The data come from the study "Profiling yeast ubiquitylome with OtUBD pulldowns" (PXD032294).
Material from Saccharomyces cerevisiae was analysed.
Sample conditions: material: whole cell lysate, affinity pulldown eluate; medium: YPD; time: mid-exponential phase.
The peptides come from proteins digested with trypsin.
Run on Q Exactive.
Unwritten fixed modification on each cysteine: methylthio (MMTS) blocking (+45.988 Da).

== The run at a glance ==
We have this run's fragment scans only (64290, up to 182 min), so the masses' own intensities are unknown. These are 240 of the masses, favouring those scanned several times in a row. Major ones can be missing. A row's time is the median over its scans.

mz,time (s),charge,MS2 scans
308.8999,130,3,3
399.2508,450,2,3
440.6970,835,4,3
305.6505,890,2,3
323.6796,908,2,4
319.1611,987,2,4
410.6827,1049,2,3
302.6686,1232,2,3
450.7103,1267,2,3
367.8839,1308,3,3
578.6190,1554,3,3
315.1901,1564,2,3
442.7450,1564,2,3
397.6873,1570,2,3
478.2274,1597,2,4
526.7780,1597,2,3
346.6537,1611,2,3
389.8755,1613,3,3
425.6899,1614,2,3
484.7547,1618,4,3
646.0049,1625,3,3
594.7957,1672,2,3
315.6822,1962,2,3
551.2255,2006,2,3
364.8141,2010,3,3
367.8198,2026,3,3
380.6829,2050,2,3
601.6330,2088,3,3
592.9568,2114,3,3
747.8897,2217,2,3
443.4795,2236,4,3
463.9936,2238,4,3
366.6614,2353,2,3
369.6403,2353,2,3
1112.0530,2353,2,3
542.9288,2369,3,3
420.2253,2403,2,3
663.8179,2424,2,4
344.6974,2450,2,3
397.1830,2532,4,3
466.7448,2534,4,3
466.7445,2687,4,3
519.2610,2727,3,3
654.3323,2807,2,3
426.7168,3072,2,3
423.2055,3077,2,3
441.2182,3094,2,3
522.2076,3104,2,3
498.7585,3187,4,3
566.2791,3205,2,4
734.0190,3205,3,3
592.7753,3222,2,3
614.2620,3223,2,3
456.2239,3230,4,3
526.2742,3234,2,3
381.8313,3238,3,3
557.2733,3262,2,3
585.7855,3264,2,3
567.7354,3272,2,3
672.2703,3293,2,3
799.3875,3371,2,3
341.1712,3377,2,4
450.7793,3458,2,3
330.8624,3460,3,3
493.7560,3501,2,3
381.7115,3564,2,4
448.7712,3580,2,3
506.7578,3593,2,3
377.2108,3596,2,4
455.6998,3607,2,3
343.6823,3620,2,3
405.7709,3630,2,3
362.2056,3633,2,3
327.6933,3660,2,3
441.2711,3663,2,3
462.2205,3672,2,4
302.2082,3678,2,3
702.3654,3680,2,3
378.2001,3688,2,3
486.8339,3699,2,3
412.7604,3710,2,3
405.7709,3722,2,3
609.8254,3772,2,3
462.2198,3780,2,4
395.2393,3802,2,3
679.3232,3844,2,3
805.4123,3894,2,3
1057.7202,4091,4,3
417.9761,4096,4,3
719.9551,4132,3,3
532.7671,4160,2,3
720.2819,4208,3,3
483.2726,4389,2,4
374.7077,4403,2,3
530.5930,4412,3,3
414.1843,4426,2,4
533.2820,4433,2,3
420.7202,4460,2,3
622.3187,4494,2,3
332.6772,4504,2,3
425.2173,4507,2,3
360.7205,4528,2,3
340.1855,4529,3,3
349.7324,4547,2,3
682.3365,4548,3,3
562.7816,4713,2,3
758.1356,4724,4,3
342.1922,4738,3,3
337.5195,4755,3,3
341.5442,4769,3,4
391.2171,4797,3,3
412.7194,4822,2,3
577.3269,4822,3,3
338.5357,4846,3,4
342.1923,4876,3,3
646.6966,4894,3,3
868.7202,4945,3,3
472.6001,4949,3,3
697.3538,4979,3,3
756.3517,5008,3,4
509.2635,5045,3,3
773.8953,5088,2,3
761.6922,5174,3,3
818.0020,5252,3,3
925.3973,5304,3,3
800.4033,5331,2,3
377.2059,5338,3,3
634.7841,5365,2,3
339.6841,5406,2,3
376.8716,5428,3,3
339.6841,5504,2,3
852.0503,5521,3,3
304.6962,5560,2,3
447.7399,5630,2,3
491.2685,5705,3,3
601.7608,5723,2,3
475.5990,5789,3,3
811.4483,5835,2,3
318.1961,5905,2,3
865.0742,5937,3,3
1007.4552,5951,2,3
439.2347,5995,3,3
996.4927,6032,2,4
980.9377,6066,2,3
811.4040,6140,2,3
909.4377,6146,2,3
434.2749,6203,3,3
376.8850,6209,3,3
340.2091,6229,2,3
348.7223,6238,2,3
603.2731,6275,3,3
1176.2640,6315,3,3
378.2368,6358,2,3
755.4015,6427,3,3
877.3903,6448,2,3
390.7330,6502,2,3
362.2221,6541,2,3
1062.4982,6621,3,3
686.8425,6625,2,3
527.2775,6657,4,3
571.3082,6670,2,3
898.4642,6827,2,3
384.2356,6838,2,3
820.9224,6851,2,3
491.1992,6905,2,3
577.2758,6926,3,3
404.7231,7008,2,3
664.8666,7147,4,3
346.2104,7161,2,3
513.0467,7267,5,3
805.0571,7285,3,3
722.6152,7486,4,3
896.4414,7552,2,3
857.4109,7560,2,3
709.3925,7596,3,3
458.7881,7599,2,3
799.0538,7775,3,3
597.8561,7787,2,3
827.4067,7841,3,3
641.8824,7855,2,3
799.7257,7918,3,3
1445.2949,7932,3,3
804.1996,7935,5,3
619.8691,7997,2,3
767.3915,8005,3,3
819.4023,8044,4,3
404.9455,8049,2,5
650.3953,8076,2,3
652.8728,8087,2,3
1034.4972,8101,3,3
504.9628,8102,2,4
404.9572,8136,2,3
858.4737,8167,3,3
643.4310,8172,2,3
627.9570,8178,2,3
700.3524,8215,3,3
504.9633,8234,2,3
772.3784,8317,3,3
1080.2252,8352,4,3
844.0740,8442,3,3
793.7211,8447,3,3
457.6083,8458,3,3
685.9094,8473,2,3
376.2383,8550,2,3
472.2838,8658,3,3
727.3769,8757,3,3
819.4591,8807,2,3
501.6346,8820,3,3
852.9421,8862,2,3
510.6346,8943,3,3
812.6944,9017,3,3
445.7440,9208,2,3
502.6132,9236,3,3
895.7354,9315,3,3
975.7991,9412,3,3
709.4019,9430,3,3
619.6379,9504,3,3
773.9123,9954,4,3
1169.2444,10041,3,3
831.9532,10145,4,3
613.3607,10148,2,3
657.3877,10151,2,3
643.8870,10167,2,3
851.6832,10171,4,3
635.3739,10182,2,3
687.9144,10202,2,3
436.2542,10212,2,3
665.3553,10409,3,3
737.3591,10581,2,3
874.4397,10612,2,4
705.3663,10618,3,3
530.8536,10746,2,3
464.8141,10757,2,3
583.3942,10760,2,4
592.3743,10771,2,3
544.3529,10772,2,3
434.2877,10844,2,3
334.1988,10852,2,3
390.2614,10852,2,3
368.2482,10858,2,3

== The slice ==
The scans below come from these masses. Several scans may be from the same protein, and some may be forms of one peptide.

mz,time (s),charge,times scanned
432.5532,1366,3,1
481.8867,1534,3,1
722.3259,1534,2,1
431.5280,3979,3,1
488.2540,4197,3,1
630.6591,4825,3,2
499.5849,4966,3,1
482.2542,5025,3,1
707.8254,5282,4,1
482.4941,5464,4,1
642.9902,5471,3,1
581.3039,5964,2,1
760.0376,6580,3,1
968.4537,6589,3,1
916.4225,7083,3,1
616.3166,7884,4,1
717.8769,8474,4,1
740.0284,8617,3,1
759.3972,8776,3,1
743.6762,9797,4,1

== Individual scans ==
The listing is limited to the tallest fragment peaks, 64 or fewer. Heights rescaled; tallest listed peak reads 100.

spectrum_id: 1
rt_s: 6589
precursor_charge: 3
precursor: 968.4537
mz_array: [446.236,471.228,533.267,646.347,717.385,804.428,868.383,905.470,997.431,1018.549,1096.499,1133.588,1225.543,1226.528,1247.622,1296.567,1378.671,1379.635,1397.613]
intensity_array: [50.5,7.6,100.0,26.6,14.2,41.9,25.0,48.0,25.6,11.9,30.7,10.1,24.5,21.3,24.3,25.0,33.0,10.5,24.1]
Best hit: RADQGPQDEVEATQMNDLTSAISPSSR
Confidence: 99%
Identified fragments: 446.236: y4 | 533.267: y5 | 646.347: y6 | 717.385: y7 | 804.428: y8 | 905.470: y9 | 1018.549: y10 | 1133.588: y11 | 1247.622: y12 | 1378.671: y13 | 471.228: b4 | 868.383: b8 | 997.431: b9 | 1096.499: b10 | 1225.543: b11 | 1296.567: b12 | 1397.613: b13 | 1379.635: b13-H2O

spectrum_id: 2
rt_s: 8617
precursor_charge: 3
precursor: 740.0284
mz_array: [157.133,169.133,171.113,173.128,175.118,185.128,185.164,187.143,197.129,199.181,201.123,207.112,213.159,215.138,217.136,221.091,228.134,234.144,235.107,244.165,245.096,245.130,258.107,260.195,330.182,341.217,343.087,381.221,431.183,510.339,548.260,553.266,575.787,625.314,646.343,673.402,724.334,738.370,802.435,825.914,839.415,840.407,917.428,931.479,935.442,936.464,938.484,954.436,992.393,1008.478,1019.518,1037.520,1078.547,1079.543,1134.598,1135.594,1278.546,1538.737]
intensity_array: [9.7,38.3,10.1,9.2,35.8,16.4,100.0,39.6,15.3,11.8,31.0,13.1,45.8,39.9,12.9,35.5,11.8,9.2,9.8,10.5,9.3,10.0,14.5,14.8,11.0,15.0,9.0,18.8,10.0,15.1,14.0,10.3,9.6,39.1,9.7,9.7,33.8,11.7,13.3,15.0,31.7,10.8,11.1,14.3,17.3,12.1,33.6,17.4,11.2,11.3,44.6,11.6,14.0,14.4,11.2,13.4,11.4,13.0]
Best hit: YGMTLISDQEFEEYHILK with an M+2 precursor
Confidence: 99%
Identified fragments: 260.195: y2 | 187.143: y3 2+ | 510.339: y4 | 673.402: y5 | 802.435: y6 | 931.479: y7 | 1078.547: y8 | 825.914: y13 2+ | 221.091: b2 | 548.260: b5-H2O | 1079.543: y8 M+1

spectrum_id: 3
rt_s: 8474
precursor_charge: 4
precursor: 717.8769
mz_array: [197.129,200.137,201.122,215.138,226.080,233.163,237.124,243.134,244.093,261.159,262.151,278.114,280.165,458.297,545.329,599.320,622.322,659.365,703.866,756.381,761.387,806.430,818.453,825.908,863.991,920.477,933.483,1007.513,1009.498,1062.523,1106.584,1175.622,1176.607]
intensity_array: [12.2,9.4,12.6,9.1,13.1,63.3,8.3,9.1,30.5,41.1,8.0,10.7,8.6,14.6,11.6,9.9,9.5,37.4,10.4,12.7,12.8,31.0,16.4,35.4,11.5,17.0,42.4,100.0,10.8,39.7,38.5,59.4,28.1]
Best hit: LKGYHIIDTTTYNELVSNFNSPTLK
Confidence: 90%
Identified fragments: 458.297: y4 | 545.329: y5 | 659.365: y6 | 806.430: y7 | 920.477: y8 | 1007.513: y9 | 1106.584: y10 | 599.320: b5 | 703.866: b12 2+

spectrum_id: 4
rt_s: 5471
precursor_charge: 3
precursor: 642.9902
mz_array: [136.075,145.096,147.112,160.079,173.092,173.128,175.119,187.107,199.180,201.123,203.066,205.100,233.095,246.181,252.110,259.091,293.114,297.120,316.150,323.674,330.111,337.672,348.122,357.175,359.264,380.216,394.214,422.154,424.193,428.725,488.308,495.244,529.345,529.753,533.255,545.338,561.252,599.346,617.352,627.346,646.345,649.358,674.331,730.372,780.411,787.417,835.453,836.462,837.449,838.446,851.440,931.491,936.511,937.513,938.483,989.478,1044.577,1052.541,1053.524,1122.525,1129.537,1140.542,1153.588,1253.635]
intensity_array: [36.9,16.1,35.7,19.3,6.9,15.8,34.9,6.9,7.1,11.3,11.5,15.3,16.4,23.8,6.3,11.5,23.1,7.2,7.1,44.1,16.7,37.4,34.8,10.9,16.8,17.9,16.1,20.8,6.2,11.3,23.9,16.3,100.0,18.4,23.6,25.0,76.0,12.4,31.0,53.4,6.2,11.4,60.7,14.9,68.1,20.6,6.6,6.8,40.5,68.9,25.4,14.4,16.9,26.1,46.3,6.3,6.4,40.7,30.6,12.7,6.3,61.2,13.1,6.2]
Best hit: ATNHHLLSDSAYEELVK
Confidence: 99%
Identified fragments: 147.112: y1 | 246.181: y2 | 359.264: y3 | 488.308: y4 | 617.352: y5 | 780.411: y6 | 938.483: y8 | 1140.542: y10 | 1253.635: y11 | 173.092: b2 | 424.193: b4 | 561.252: b5 | 674.331: b6 | 337.672: b6 2+ | 787.417: b7 | 394.214: b7 2+ | 989.478: b9 | 495.244: b9 2+ | 599.346: y5-H2O | 1122.525: y10-H2O | 428.725: b8-H2O 2+ | 529.753: b10-H2O 2+ | 1129.537: b11-H2O | 145.096: a2 | 533.255: a5 | 646.345: a6 | 173.128: int. LS-CO | 201.123: int. LS | 203.066: int. SD | 252.110: int. NH | 259.091: int. EE | 293.114: int. YE | 316.150: int. LSD | 422.154: int. YEE | 136.075: imm Y

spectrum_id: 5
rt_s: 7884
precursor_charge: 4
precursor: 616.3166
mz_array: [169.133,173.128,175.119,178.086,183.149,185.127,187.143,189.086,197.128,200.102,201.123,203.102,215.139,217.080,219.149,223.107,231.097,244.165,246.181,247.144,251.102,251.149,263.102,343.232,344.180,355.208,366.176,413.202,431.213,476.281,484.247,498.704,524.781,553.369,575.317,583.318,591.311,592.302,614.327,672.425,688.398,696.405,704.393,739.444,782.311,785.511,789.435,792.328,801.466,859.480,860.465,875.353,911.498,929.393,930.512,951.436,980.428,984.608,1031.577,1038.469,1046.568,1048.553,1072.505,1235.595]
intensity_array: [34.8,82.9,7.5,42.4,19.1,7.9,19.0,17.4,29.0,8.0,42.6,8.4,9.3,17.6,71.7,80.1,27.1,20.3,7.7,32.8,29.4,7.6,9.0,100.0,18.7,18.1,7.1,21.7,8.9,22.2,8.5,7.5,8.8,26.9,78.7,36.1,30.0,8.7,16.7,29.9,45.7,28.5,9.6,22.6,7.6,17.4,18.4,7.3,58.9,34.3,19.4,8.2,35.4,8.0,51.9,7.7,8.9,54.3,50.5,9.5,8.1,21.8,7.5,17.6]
Best hit: YSELEKEVEQPSLAYLVEHAK
Confidence: 90%
Identified fragments: 355.208: y3 | 484.247: y4 | 583.318: y5 | 696.405: y6 | 859.480: y7 | 930.512: y8 | 614.327: y16 3+ | 251.102: b2 | 1235.595: b10 | 201.123: y2-NH3 | 223.107: a2 | 366.176: int. VEH

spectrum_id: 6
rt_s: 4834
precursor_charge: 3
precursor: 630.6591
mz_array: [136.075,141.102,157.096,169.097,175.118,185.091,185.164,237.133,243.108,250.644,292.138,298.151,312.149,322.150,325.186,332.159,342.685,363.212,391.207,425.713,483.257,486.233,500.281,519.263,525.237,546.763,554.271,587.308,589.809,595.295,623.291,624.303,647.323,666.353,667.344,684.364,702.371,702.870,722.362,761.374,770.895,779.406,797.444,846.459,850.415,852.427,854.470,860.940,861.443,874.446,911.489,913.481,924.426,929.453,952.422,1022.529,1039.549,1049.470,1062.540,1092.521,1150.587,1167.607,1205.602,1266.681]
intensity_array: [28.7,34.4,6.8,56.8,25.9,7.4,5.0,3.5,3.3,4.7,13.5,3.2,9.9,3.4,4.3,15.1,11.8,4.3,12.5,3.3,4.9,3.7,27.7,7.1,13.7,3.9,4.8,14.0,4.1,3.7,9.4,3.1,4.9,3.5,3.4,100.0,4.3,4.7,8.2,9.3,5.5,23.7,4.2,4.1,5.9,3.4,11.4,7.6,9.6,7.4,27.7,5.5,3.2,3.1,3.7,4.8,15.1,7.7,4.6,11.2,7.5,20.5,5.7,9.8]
Best hit: QHQVQTQQQRQIPDR
Confidence: 40%
Identified fragments: 175.118: y1 | 500.281: y4 | 250.644: y4 2+ | 722.362: b6 | 850.415: b7 | 425.713: b7 2+ | 483.257: y4-NH3

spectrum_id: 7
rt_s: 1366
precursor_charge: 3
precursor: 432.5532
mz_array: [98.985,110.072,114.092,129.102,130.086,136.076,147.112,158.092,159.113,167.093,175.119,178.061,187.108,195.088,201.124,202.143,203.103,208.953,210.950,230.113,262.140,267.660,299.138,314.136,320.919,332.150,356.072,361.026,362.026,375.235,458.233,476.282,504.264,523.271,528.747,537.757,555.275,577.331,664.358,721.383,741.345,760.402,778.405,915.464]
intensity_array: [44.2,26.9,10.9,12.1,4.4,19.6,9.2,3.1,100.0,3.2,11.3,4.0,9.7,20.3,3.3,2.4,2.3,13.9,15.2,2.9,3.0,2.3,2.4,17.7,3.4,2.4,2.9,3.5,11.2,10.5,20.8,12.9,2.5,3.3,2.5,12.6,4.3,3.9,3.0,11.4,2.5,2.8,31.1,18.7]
Best hit: SVGHHGGSTTSLR
Confidence: 99%
Identified fragments: 175.119: y1 | 375.235: y3 | 476.282: y4 | 577.331: y5 | 664.358: y6 | 721.383: y7 | 778.405: y8 | 915.464: y9 | 458.233: y9 2+ | 555.275: y11 2+ | 187.108: b2 | 158.092: y1-NH3 | 159.113: a2 | 167.093: int. GH-CO | 195.088: int. GH | 201.124: int. SL | 203.103: int. TT | 110.072: imm H

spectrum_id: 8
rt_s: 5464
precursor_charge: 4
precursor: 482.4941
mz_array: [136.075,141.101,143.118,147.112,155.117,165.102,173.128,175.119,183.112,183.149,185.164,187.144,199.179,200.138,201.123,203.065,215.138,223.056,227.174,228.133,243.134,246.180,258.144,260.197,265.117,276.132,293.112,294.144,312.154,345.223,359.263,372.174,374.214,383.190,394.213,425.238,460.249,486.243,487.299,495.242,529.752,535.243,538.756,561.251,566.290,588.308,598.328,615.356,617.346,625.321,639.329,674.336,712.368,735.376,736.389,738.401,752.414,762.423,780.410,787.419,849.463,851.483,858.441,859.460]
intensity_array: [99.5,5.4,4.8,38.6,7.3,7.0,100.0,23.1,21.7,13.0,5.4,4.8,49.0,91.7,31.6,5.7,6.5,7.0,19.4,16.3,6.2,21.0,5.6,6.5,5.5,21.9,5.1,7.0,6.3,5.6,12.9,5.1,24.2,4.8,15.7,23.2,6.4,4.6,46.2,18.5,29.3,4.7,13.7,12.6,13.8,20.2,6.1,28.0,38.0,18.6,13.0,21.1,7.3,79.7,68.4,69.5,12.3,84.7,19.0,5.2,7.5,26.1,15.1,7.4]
The same neutral mass as scan 4, in a different charge state and at about the same time. The peaks in common include scan 4's b7, b7 2+, b9 2+, y1, y2, y3, y5 and y6.
Best hit: ATNHHLLSDSAYEELVK
Confidence: 99%
Identified fragments: 147.112: y1 | 246.180: y2 | 359.263: y3 | 617.346: y5 | 780.410: y6 | 561.251: b5 | 674.336: b6 | 787.419: b7 | 394.213: b7 2+ | 495.242: b9 2+ | 538.756: b10 2+ | 383.190: b11 3+ | 529.752: b10-H2O 2+ | 372.174: int. EEL | 136.075: imm Y

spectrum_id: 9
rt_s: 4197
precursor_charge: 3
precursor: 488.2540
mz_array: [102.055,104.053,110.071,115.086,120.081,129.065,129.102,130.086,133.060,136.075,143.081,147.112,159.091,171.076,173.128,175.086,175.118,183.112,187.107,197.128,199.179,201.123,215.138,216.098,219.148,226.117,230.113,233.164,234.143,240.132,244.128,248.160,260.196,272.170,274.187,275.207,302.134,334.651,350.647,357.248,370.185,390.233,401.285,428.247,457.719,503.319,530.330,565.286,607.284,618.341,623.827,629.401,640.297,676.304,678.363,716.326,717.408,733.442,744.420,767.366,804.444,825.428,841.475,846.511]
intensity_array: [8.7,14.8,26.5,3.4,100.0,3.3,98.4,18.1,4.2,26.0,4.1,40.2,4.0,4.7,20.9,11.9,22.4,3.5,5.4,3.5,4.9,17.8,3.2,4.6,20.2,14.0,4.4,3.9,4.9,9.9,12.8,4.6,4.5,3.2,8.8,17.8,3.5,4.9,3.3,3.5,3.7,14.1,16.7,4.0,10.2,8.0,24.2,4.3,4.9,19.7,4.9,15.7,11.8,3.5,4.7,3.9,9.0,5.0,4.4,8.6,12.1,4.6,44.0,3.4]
Best hit: NTM(ox)EKPDVELLR with an M+2 precursor
Confidence: 99%
Identified fragments: 175.118: y1 | 401.285: y3 | 530.330: y4 | 629.401: y5 | 744.420: y6 | 841.475: y7 | 216.098: b2 | 350.647: b6-NH3 2+ | 102.055: imm E | 104.053: imm M

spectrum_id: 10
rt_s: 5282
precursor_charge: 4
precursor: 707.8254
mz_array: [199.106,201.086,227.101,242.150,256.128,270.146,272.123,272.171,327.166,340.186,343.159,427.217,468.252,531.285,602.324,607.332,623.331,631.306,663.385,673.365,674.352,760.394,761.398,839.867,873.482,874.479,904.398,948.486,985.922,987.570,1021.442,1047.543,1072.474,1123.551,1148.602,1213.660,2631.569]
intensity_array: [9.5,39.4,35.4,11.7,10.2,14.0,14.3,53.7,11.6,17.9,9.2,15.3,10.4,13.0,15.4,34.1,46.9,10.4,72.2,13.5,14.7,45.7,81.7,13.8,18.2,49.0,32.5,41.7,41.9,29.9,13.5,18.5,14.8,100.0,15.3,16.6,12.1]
Best hit: GLAEAAATTAYEDSESHPQIEEQSHR with an M+1 precursor
Confidence: 60%
Identified fragments: 1123.551: y9 | 839.867: y14 2+ | 904.398: y15 2+ | 985.922: y16 2+ | 1021.442: y17 2+ | 242.150: b3 | 272.123: int. AEA | 343.159: int. AEAA

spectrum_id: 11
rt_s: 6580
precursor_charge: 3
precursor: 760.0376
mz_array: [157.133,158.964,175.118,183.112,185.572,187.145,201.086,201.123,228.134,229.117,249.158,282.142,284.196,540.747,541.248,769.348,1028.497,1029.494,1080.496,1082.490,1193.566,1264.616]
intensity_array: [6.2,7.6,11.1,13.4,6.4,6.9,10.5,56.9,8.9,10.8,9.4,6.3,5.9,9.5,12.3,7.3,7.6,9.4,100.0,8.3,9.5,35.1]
Best hit: EVAENLNMIALPNDDNYSKK
Confidence: 60%
Identified fragments: 1080.496: y9 | 540.747: y9 2+ | 1193.566: y10 | 1264.616: y11 | 229.117: b2 | 282.142: b3-H2O | 201.123: a2 | 201.086: int. AE | 228.134: int. NL | 541.248: y9 2+ M+1

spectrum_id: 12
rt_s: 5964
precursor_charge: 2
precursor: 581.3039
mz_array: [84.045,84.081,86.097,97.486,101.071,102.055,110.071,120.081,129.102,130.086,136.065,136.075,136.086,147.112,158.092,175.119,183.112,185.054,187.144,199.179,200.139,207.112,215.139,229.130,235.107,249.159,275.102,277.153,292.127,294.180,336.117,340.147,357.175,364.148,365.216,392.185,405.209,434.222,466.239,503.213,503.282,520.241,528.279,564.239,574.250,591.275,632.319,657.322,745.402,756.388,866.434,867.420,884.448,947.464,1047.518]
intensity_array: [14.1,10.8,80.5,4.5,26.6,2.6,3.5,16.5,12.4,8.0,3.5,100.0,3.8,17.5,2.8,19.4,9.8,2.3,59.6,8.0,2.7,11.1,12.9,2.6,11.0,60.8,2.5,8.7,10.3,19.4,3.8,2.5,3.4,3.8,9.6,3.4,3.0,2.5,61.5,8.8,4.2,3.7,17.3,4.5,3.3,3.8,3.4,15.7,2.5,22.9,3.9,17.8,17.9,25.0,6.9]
Best hit: TLSDIENELK
Confidence: 90%
Identified fragments: 147.112: y1 | 503.282: y4 | 632.319: y5 | 745.402: y6 | 947.464: y8 | 215.139: b2 | 129.102: y1-H2O | 130.086: y1-NH3 | 187.144: a2 | 357.175: int. IEN | 84.045: imm E-H2O | 84.081: imm K-NH3 | 86.097: imm L/I | 102.055: imm E

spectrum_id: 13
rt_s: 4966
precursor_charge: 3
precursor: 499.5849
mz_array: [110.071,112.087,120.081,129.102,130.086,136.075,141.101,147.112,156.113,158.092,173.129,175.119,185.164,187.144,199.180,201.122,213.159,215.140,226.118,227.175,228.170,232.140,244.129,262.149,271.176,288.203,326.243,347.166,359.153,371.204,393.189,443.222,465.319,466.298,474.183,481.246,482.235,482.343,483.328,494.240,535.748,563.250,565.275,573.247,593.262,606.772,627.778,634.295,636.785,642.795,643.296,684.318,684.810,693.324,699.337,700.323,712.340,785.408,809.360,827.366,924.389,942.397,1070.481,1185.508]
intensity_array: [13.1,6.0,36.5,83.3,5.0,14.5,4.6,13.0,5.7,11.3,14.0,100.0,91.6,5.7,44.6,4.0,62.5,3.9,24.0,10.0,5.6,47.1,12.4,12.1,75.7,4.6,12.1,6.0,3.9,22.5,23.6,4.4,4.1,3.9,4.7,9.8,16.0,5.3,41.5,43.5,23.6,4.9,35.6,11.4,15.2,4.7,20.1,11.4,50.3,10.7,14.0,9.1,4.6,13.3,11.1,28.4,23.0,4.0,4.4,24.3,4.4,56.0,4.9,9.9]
Best hit: VLVDKDDFATMSR
Confidence: 99%
Identified fragments: 175.119: y1 | 262.149: y2 | 393.189: y3 | 494.240: y4 | 565.275: y5 | 712.340: y6 | 827.366: y7 | 942.397: y8 | 1070.481: y9 | 535.748: y9 2+ | 1185.508: y10 | 593.262: y10 2+ | 642.795: y11 2+ | 699.337: y12 2+ | 213.159: b2 | 785.408: b7 | 158.092: y1-NH3 | 809.360: y7-H2O | 924.389: y8-H2O | 185.164: a2 | 244.129: int. DK | 359.153: int. DKD | 474.183: int. DKDD | 112.087: imm R-NH3 | 120.081: imm F | 643.296: y11 2+ M+1

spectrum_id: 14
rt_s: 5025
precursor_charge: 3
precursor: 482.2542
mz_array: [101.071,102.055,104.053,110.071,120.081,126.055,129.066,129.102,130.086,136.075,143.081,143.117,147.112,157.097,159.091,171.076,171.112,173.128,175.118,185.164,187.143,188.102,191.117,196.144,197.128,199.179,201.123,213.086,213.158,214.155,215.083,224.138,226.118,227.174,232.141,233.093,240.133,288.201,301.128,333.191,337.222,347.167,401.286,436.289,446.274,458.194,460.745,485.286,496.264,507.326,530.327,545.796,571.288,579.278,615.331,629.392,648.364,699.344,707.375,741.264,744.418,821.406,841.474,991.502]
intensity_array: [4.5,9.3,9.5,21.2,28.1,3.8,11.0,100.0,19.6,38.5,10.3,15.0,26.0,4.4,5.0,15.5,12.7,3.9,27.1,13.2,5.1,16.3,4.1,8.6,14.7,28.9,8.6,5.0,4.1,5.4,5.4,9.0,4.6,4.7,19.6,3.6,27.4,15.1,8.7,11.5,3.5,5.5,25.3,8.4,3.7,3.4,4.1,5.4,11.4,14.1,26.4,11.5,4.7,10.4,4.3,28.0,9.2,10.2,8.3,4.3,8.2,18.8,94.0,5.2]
Best hit: NTMEKPDVELLR
Confidence: 99%
Identified fragments: 175.118: y1 | 288.201: y2 | 401.286: y3 | 530.327: y4 | 629.392: y5 | 744.418: y6 | 841.474: y7 | 485.286: y8 2+ | 615.331: y10 2+ | 579.278: b10 2+ | 188.102: a2 | 102.055: imm E | 104.053: imm M

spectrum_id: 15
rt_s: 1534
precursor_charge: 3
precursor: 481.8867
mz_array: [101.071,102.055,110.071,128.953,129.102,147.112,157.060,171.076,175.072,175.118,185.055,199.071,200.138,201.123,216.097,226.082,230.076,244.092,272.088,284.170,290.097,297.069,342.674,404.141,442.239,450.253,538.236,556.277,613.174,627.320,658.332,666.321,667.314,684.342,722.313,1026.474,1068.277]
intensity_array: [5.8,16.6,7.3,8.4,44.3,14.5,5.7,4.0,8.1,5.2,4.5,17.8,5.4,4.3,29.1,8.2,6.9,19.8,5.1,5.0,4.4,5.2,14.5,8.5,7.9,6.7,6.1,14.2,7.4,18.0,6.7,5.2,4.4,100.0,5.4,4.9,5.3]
Best hit: NESSDNIGANTGHK
Confidence: 99%
Identified fragments: 147.112: y1 | 284.170: y2 | 442.239: y4 | 556.277: y5 | 627.320: y6 | 684.342: y7 | 342.674: y7 2+ | 244.092: b2 | 129.102: y1-H2O | 666.321: y7-H2O | 667.314: y7-NH3 | 226.082: b2-H2O | 216.097: a2 | 157.060: int. SS-H2O | 175.072: int. SS | 230.076: int. DN | 272.088: int. SSD-H2O | 290.097: int. SSD | 404.141: int. SSDN | 102.055: imm E | 110.071: imm H

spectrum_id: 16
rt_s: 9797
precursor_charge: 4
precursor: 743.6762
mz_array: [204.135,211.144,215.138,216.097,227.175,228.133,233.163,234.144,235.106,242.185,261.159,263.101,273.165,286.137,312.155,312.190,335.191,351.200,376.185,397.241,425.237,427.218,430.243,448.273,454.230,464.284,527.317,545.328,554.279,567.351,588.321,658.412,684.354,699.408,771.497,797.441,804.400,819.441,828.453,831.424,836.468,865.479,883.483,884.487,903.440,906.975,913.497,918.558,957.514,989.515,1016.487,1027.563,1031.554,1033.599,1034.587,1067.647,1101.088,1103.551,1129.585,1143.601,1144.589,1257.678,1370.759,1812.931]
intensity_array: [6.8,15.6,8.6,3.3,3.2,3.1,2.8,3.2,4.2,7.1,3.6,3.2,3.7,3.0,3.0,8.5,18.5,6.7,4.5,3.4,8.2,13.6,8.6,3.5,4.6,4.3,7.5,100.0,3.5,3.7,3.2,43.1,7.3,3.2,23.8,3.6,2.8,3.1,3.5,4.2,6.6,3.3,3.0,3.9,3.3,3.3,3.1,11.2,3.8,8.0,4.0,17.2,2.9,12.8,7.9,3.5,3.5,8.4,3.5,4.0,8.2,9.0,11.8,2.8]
Best hit: KIPIDQSTFNLLKEPTIDFLLPLTSK
Confidence: 99%
Identified fragments: 234.144: y2 | 335.191: y3 | 448.273: y4 | 545.328: y5 | 273.165: y5 2+ | 658.412: y6 | 771.497: y7 | 918.558: y8 | 1033.599: y9 | 242.185: b2 | 567.351: b5 | 883.483: b8 | 1144.589: b10 | 1257.678: b11 | 1370.759: b12 | 913.497: b16 2+ | 1027.563: b18 2+ | 1101.088: b19 2+ | 527.317: y5-H2O | 865.479: b8-H2O | 211.144: int. IP | 215.138: int. TI | 216.097: int. QS | 227.175: int. LL | 228.133: int. NL | 233.163: int. FL-CO | 235.106: int. DF-CO | 261.159: int. FL | 263.101: int. DF | 312.190: int. PTI | 376.185: int. IDF | 427.218: int. PTID | 454.230: int. PIDQ

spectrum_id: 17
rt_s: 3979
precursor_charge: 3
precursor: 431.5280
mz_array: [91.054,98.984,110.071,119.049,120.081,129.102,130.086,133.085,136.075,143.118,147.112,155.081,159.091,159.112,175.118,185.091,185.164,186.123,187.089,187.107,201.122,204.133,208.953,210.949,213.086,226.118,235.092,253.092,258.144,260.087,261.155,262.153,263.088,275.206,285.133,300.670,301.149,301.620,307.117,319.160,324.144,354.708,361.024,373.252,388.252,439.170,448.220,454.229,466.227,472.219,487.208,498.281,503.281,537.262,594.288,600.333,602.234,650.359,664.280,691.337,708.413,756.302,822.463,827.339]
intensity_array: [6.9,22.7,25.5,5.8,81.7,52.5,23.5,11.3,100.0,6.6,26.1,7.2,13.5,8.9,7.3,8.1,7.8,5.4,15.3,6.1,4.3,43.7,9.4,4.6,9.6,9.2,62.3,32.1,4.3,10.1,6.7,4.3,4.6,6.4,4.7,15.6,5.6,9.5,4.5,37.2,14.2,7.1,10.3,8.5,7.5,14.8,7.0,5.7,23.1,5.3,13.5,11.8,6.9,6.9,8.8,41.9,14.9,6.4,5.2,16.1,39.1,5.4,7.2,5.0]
Best hit: YWHDPGAFN(deam)GK
Confidence: 99%
Identified fragments: 147.112: y1 | 204.133: y2 | 319.160: y3 | 466.227: y4 | 537.262: y5 | 594.288: y6 | 691.337: y7 | 472.219: y9 2+ | 487.208: b3 | 602.234: b4 | 301.620: b4 2+ | 756.302: b6 | 827.339: b7 | 129.102: y1-H2O | 130.086: y1-NH3 | 186.123: y2-H2O | 187.107: y2-NH3 | 301.149: y3-H2O | 448.220: y4-H2O | 155.081: int. PG | 185.091: int. DP-CO | 213.086: int. DP | 226.118: int. PGA | 253.092: int. HD | 324.144: int. WH | 439.170: int. WHD | 110.071: imm H | 120.081: imm F | 136.075: imm Y | 159.091: imm W

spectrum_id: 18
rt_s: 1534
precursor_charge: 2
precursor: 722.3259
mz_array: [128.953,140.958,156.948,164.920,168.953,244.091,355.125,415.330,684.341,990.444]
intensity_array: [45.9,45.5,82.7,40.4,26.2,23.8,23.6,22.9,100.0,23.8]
Best hit: NESSDNIGANTGHK
Confidence: 60%
Identified fragments: 684.341: y7 | 244.091: b2

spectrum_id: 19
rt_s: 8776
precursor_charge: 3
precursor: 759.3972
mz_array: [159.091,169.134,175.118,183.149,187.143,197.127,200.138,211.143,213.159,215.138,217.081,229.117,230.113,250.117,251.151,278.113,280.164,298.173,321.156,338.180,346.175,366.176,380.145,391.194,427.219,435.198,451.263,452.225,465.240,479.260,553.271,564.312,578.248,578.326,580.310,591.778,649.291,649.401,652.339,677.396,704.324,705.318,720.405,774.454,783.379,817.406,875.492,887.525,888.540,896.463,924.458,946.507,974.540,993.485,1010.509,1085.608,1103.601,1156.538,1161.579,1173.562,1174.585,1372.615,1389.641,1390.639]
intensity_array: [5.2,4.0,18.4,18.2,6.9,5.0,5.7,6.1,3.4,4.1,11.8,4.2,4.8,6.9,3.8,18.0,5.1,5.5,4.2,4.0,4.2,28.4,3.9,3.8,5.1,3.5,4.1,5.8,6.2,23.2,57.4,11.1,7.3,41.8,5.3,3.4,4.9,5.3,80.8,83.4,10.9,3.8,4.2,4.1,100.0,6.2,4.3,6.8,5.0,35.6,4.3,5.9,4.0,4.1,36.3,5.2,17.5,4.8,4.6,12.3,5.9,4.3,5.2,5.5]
Best hit: IDHIVVPLSEYNLMVTNYR
Confidence: 99%
Identified fragments: 175.118: y1 | 338.180: y2 | 452.225: y3 | 553.271: y4 | 652.339: y5 | 783.379: y6 | 896.463: y7 | 1010.509: y8 | 1173.562: y9 | 1389.641: y11 | 229.117: b2 | 366.176: b3 | 479.260: b4 | 578.326: b5 | 677.396: b6 | 774.454: b7 | 887.525: b8 | 1103.601: b10 | 321.156: y2-NH3 | 435.198: y3-NH3 | 993.485: y8-NH3 | 1156.538: y9-NH3 | 1372.615: y11-NH3 | 451.263: a4 | 649.401: a6 | 169.134: int. VP-CO | 183.149: int. PL-CO | 197.127: int. VP | 211.143: int. PL | 213.159: int. IV | 217.081: int. SE | 250.117: int. YN-CO | 251.151: int. HI | 278.113: int. YN | 280.164: int. PLS-H2O | 298.173: int. PLS | 380.145: int. SEY | 391.194: int. YNL | 427.219: int. PLSE | 704.324: int. PLSEYN | 1390.639: y11 M+1

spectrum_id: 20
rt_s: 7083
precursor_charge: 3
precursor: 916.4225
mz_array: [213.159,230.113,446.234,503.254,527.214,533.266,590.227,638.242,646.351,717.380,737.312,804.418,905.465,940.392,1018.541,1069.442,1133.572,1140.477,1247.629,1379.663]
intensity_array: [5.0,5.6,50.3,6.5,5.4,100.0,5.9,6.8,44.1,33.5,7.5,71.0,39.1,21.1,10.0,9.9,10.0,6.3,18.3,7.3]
Compared with scan 1, the neutral mass is about 156.09 Da lighter. Shared peaks include scan 1's y5, y6, y7, y8, y9, y10, y11 and y12. Shifted by that mass: that scan's b10 to 940.392 (b9 here), b11 to 1069.442 (b10 here), b12 to 1140.477 (b11 here).
Best hit: ADQGPQDEVEATQMNDLTSAISPSSR
Confidence: 90%
Identified fragments: 446.234: y4 | 533.266: y5 | 646.351: y6 | 717.380: y7 | 804.418: y8 | 905.465: y9 | 1018.541: y10 | 1133.572: y11 | 1247.629: y12 | 940.392: b9 | 1069.442: b10 | 1140.477: b11 | 230.113: int. TQ

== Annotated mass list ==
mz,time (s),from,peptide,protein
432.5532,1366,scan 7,SVGHHGGSTTSLR,SSK2
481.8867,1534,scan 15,NESSDNIGANTGHK,AGP1
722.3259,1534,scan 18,NESSDNIGANTGHK (uncertain),"AGP1, if the peptide is right"
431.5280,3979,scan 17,YWHDPGAFN(deam)GK,AGP1
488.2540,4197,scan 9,NTM(ox)EKPDVELLR with an M+2 precursor,NUM1
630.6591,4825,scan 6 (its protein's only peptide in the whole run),QHQVQTQQQRQIPDR (only a guess),"ATG13, if the peptide is right (rests on one peptide)"
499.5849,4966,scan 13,VLVDKDDFATMSR,NUM1
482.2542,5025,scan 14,NTMEKPDVELLR,NUM1
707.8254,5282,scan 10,GLAEAAATTAYEDSESHPQIEEQSHR with an M+1 precursor (uncertain),"NUM1, if the peptide is right"
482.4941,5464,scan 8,ATNHHLLSDSAYEELVK,NUM1
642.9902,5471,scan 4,ATNHHLLSDSAYEELVK,NUM1
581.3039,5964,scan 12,TLSDIENELK,NUM1
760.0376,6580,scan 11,EVAENLNMIALPNDDNYSKK (uncertain),"NUM1, if the peptide is right"
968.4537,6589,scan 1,RADQGPQDEVEATQMNDLTSAISPSSR,AGP1
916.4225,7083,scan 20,ADQGPQDEVEATQMNDLTSAISPSSR,AGP1
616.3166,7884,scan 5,YSELEKEVEQPSLAYLVEHAK,NUM1
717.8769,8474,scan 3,LKGYHIIDTTTYNELVSNFNSPTLK,NUM1
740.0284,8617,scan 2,YGMTLISDQEFEEYHILK with an M+2 precursor,NUM1
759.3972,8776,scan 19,IDHIVVPLSEYNLMVTNYR,NUM1
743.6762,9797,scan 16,KIPIDQSTFNLLKEPTIDFLLPLTSK,NUM1

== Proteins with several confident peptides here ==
- Scans 1, 15, 17 and 20: 4 peptides of General amino acid permease AGP1 (AGP1, P25376). These scans cover residues 65-91, 99-112 and 296-306 of its 633 residues. Scan 18 may belong here too.
- Scans 2, 3, 4, 5, 8, 9, 12, 13, 14, 16 and 19: 9 peptides of Nuclear migration protein NUM1 (NUM1, Q00402). These scans cover residues 447-472, 718-738, 1066-1082, 1430-1441, 1444-1468, 1593-1602, 1900-1918, 1967-1979 and 2234-2251 of its 2748 residues. Scans 10 and 11 may belong here too.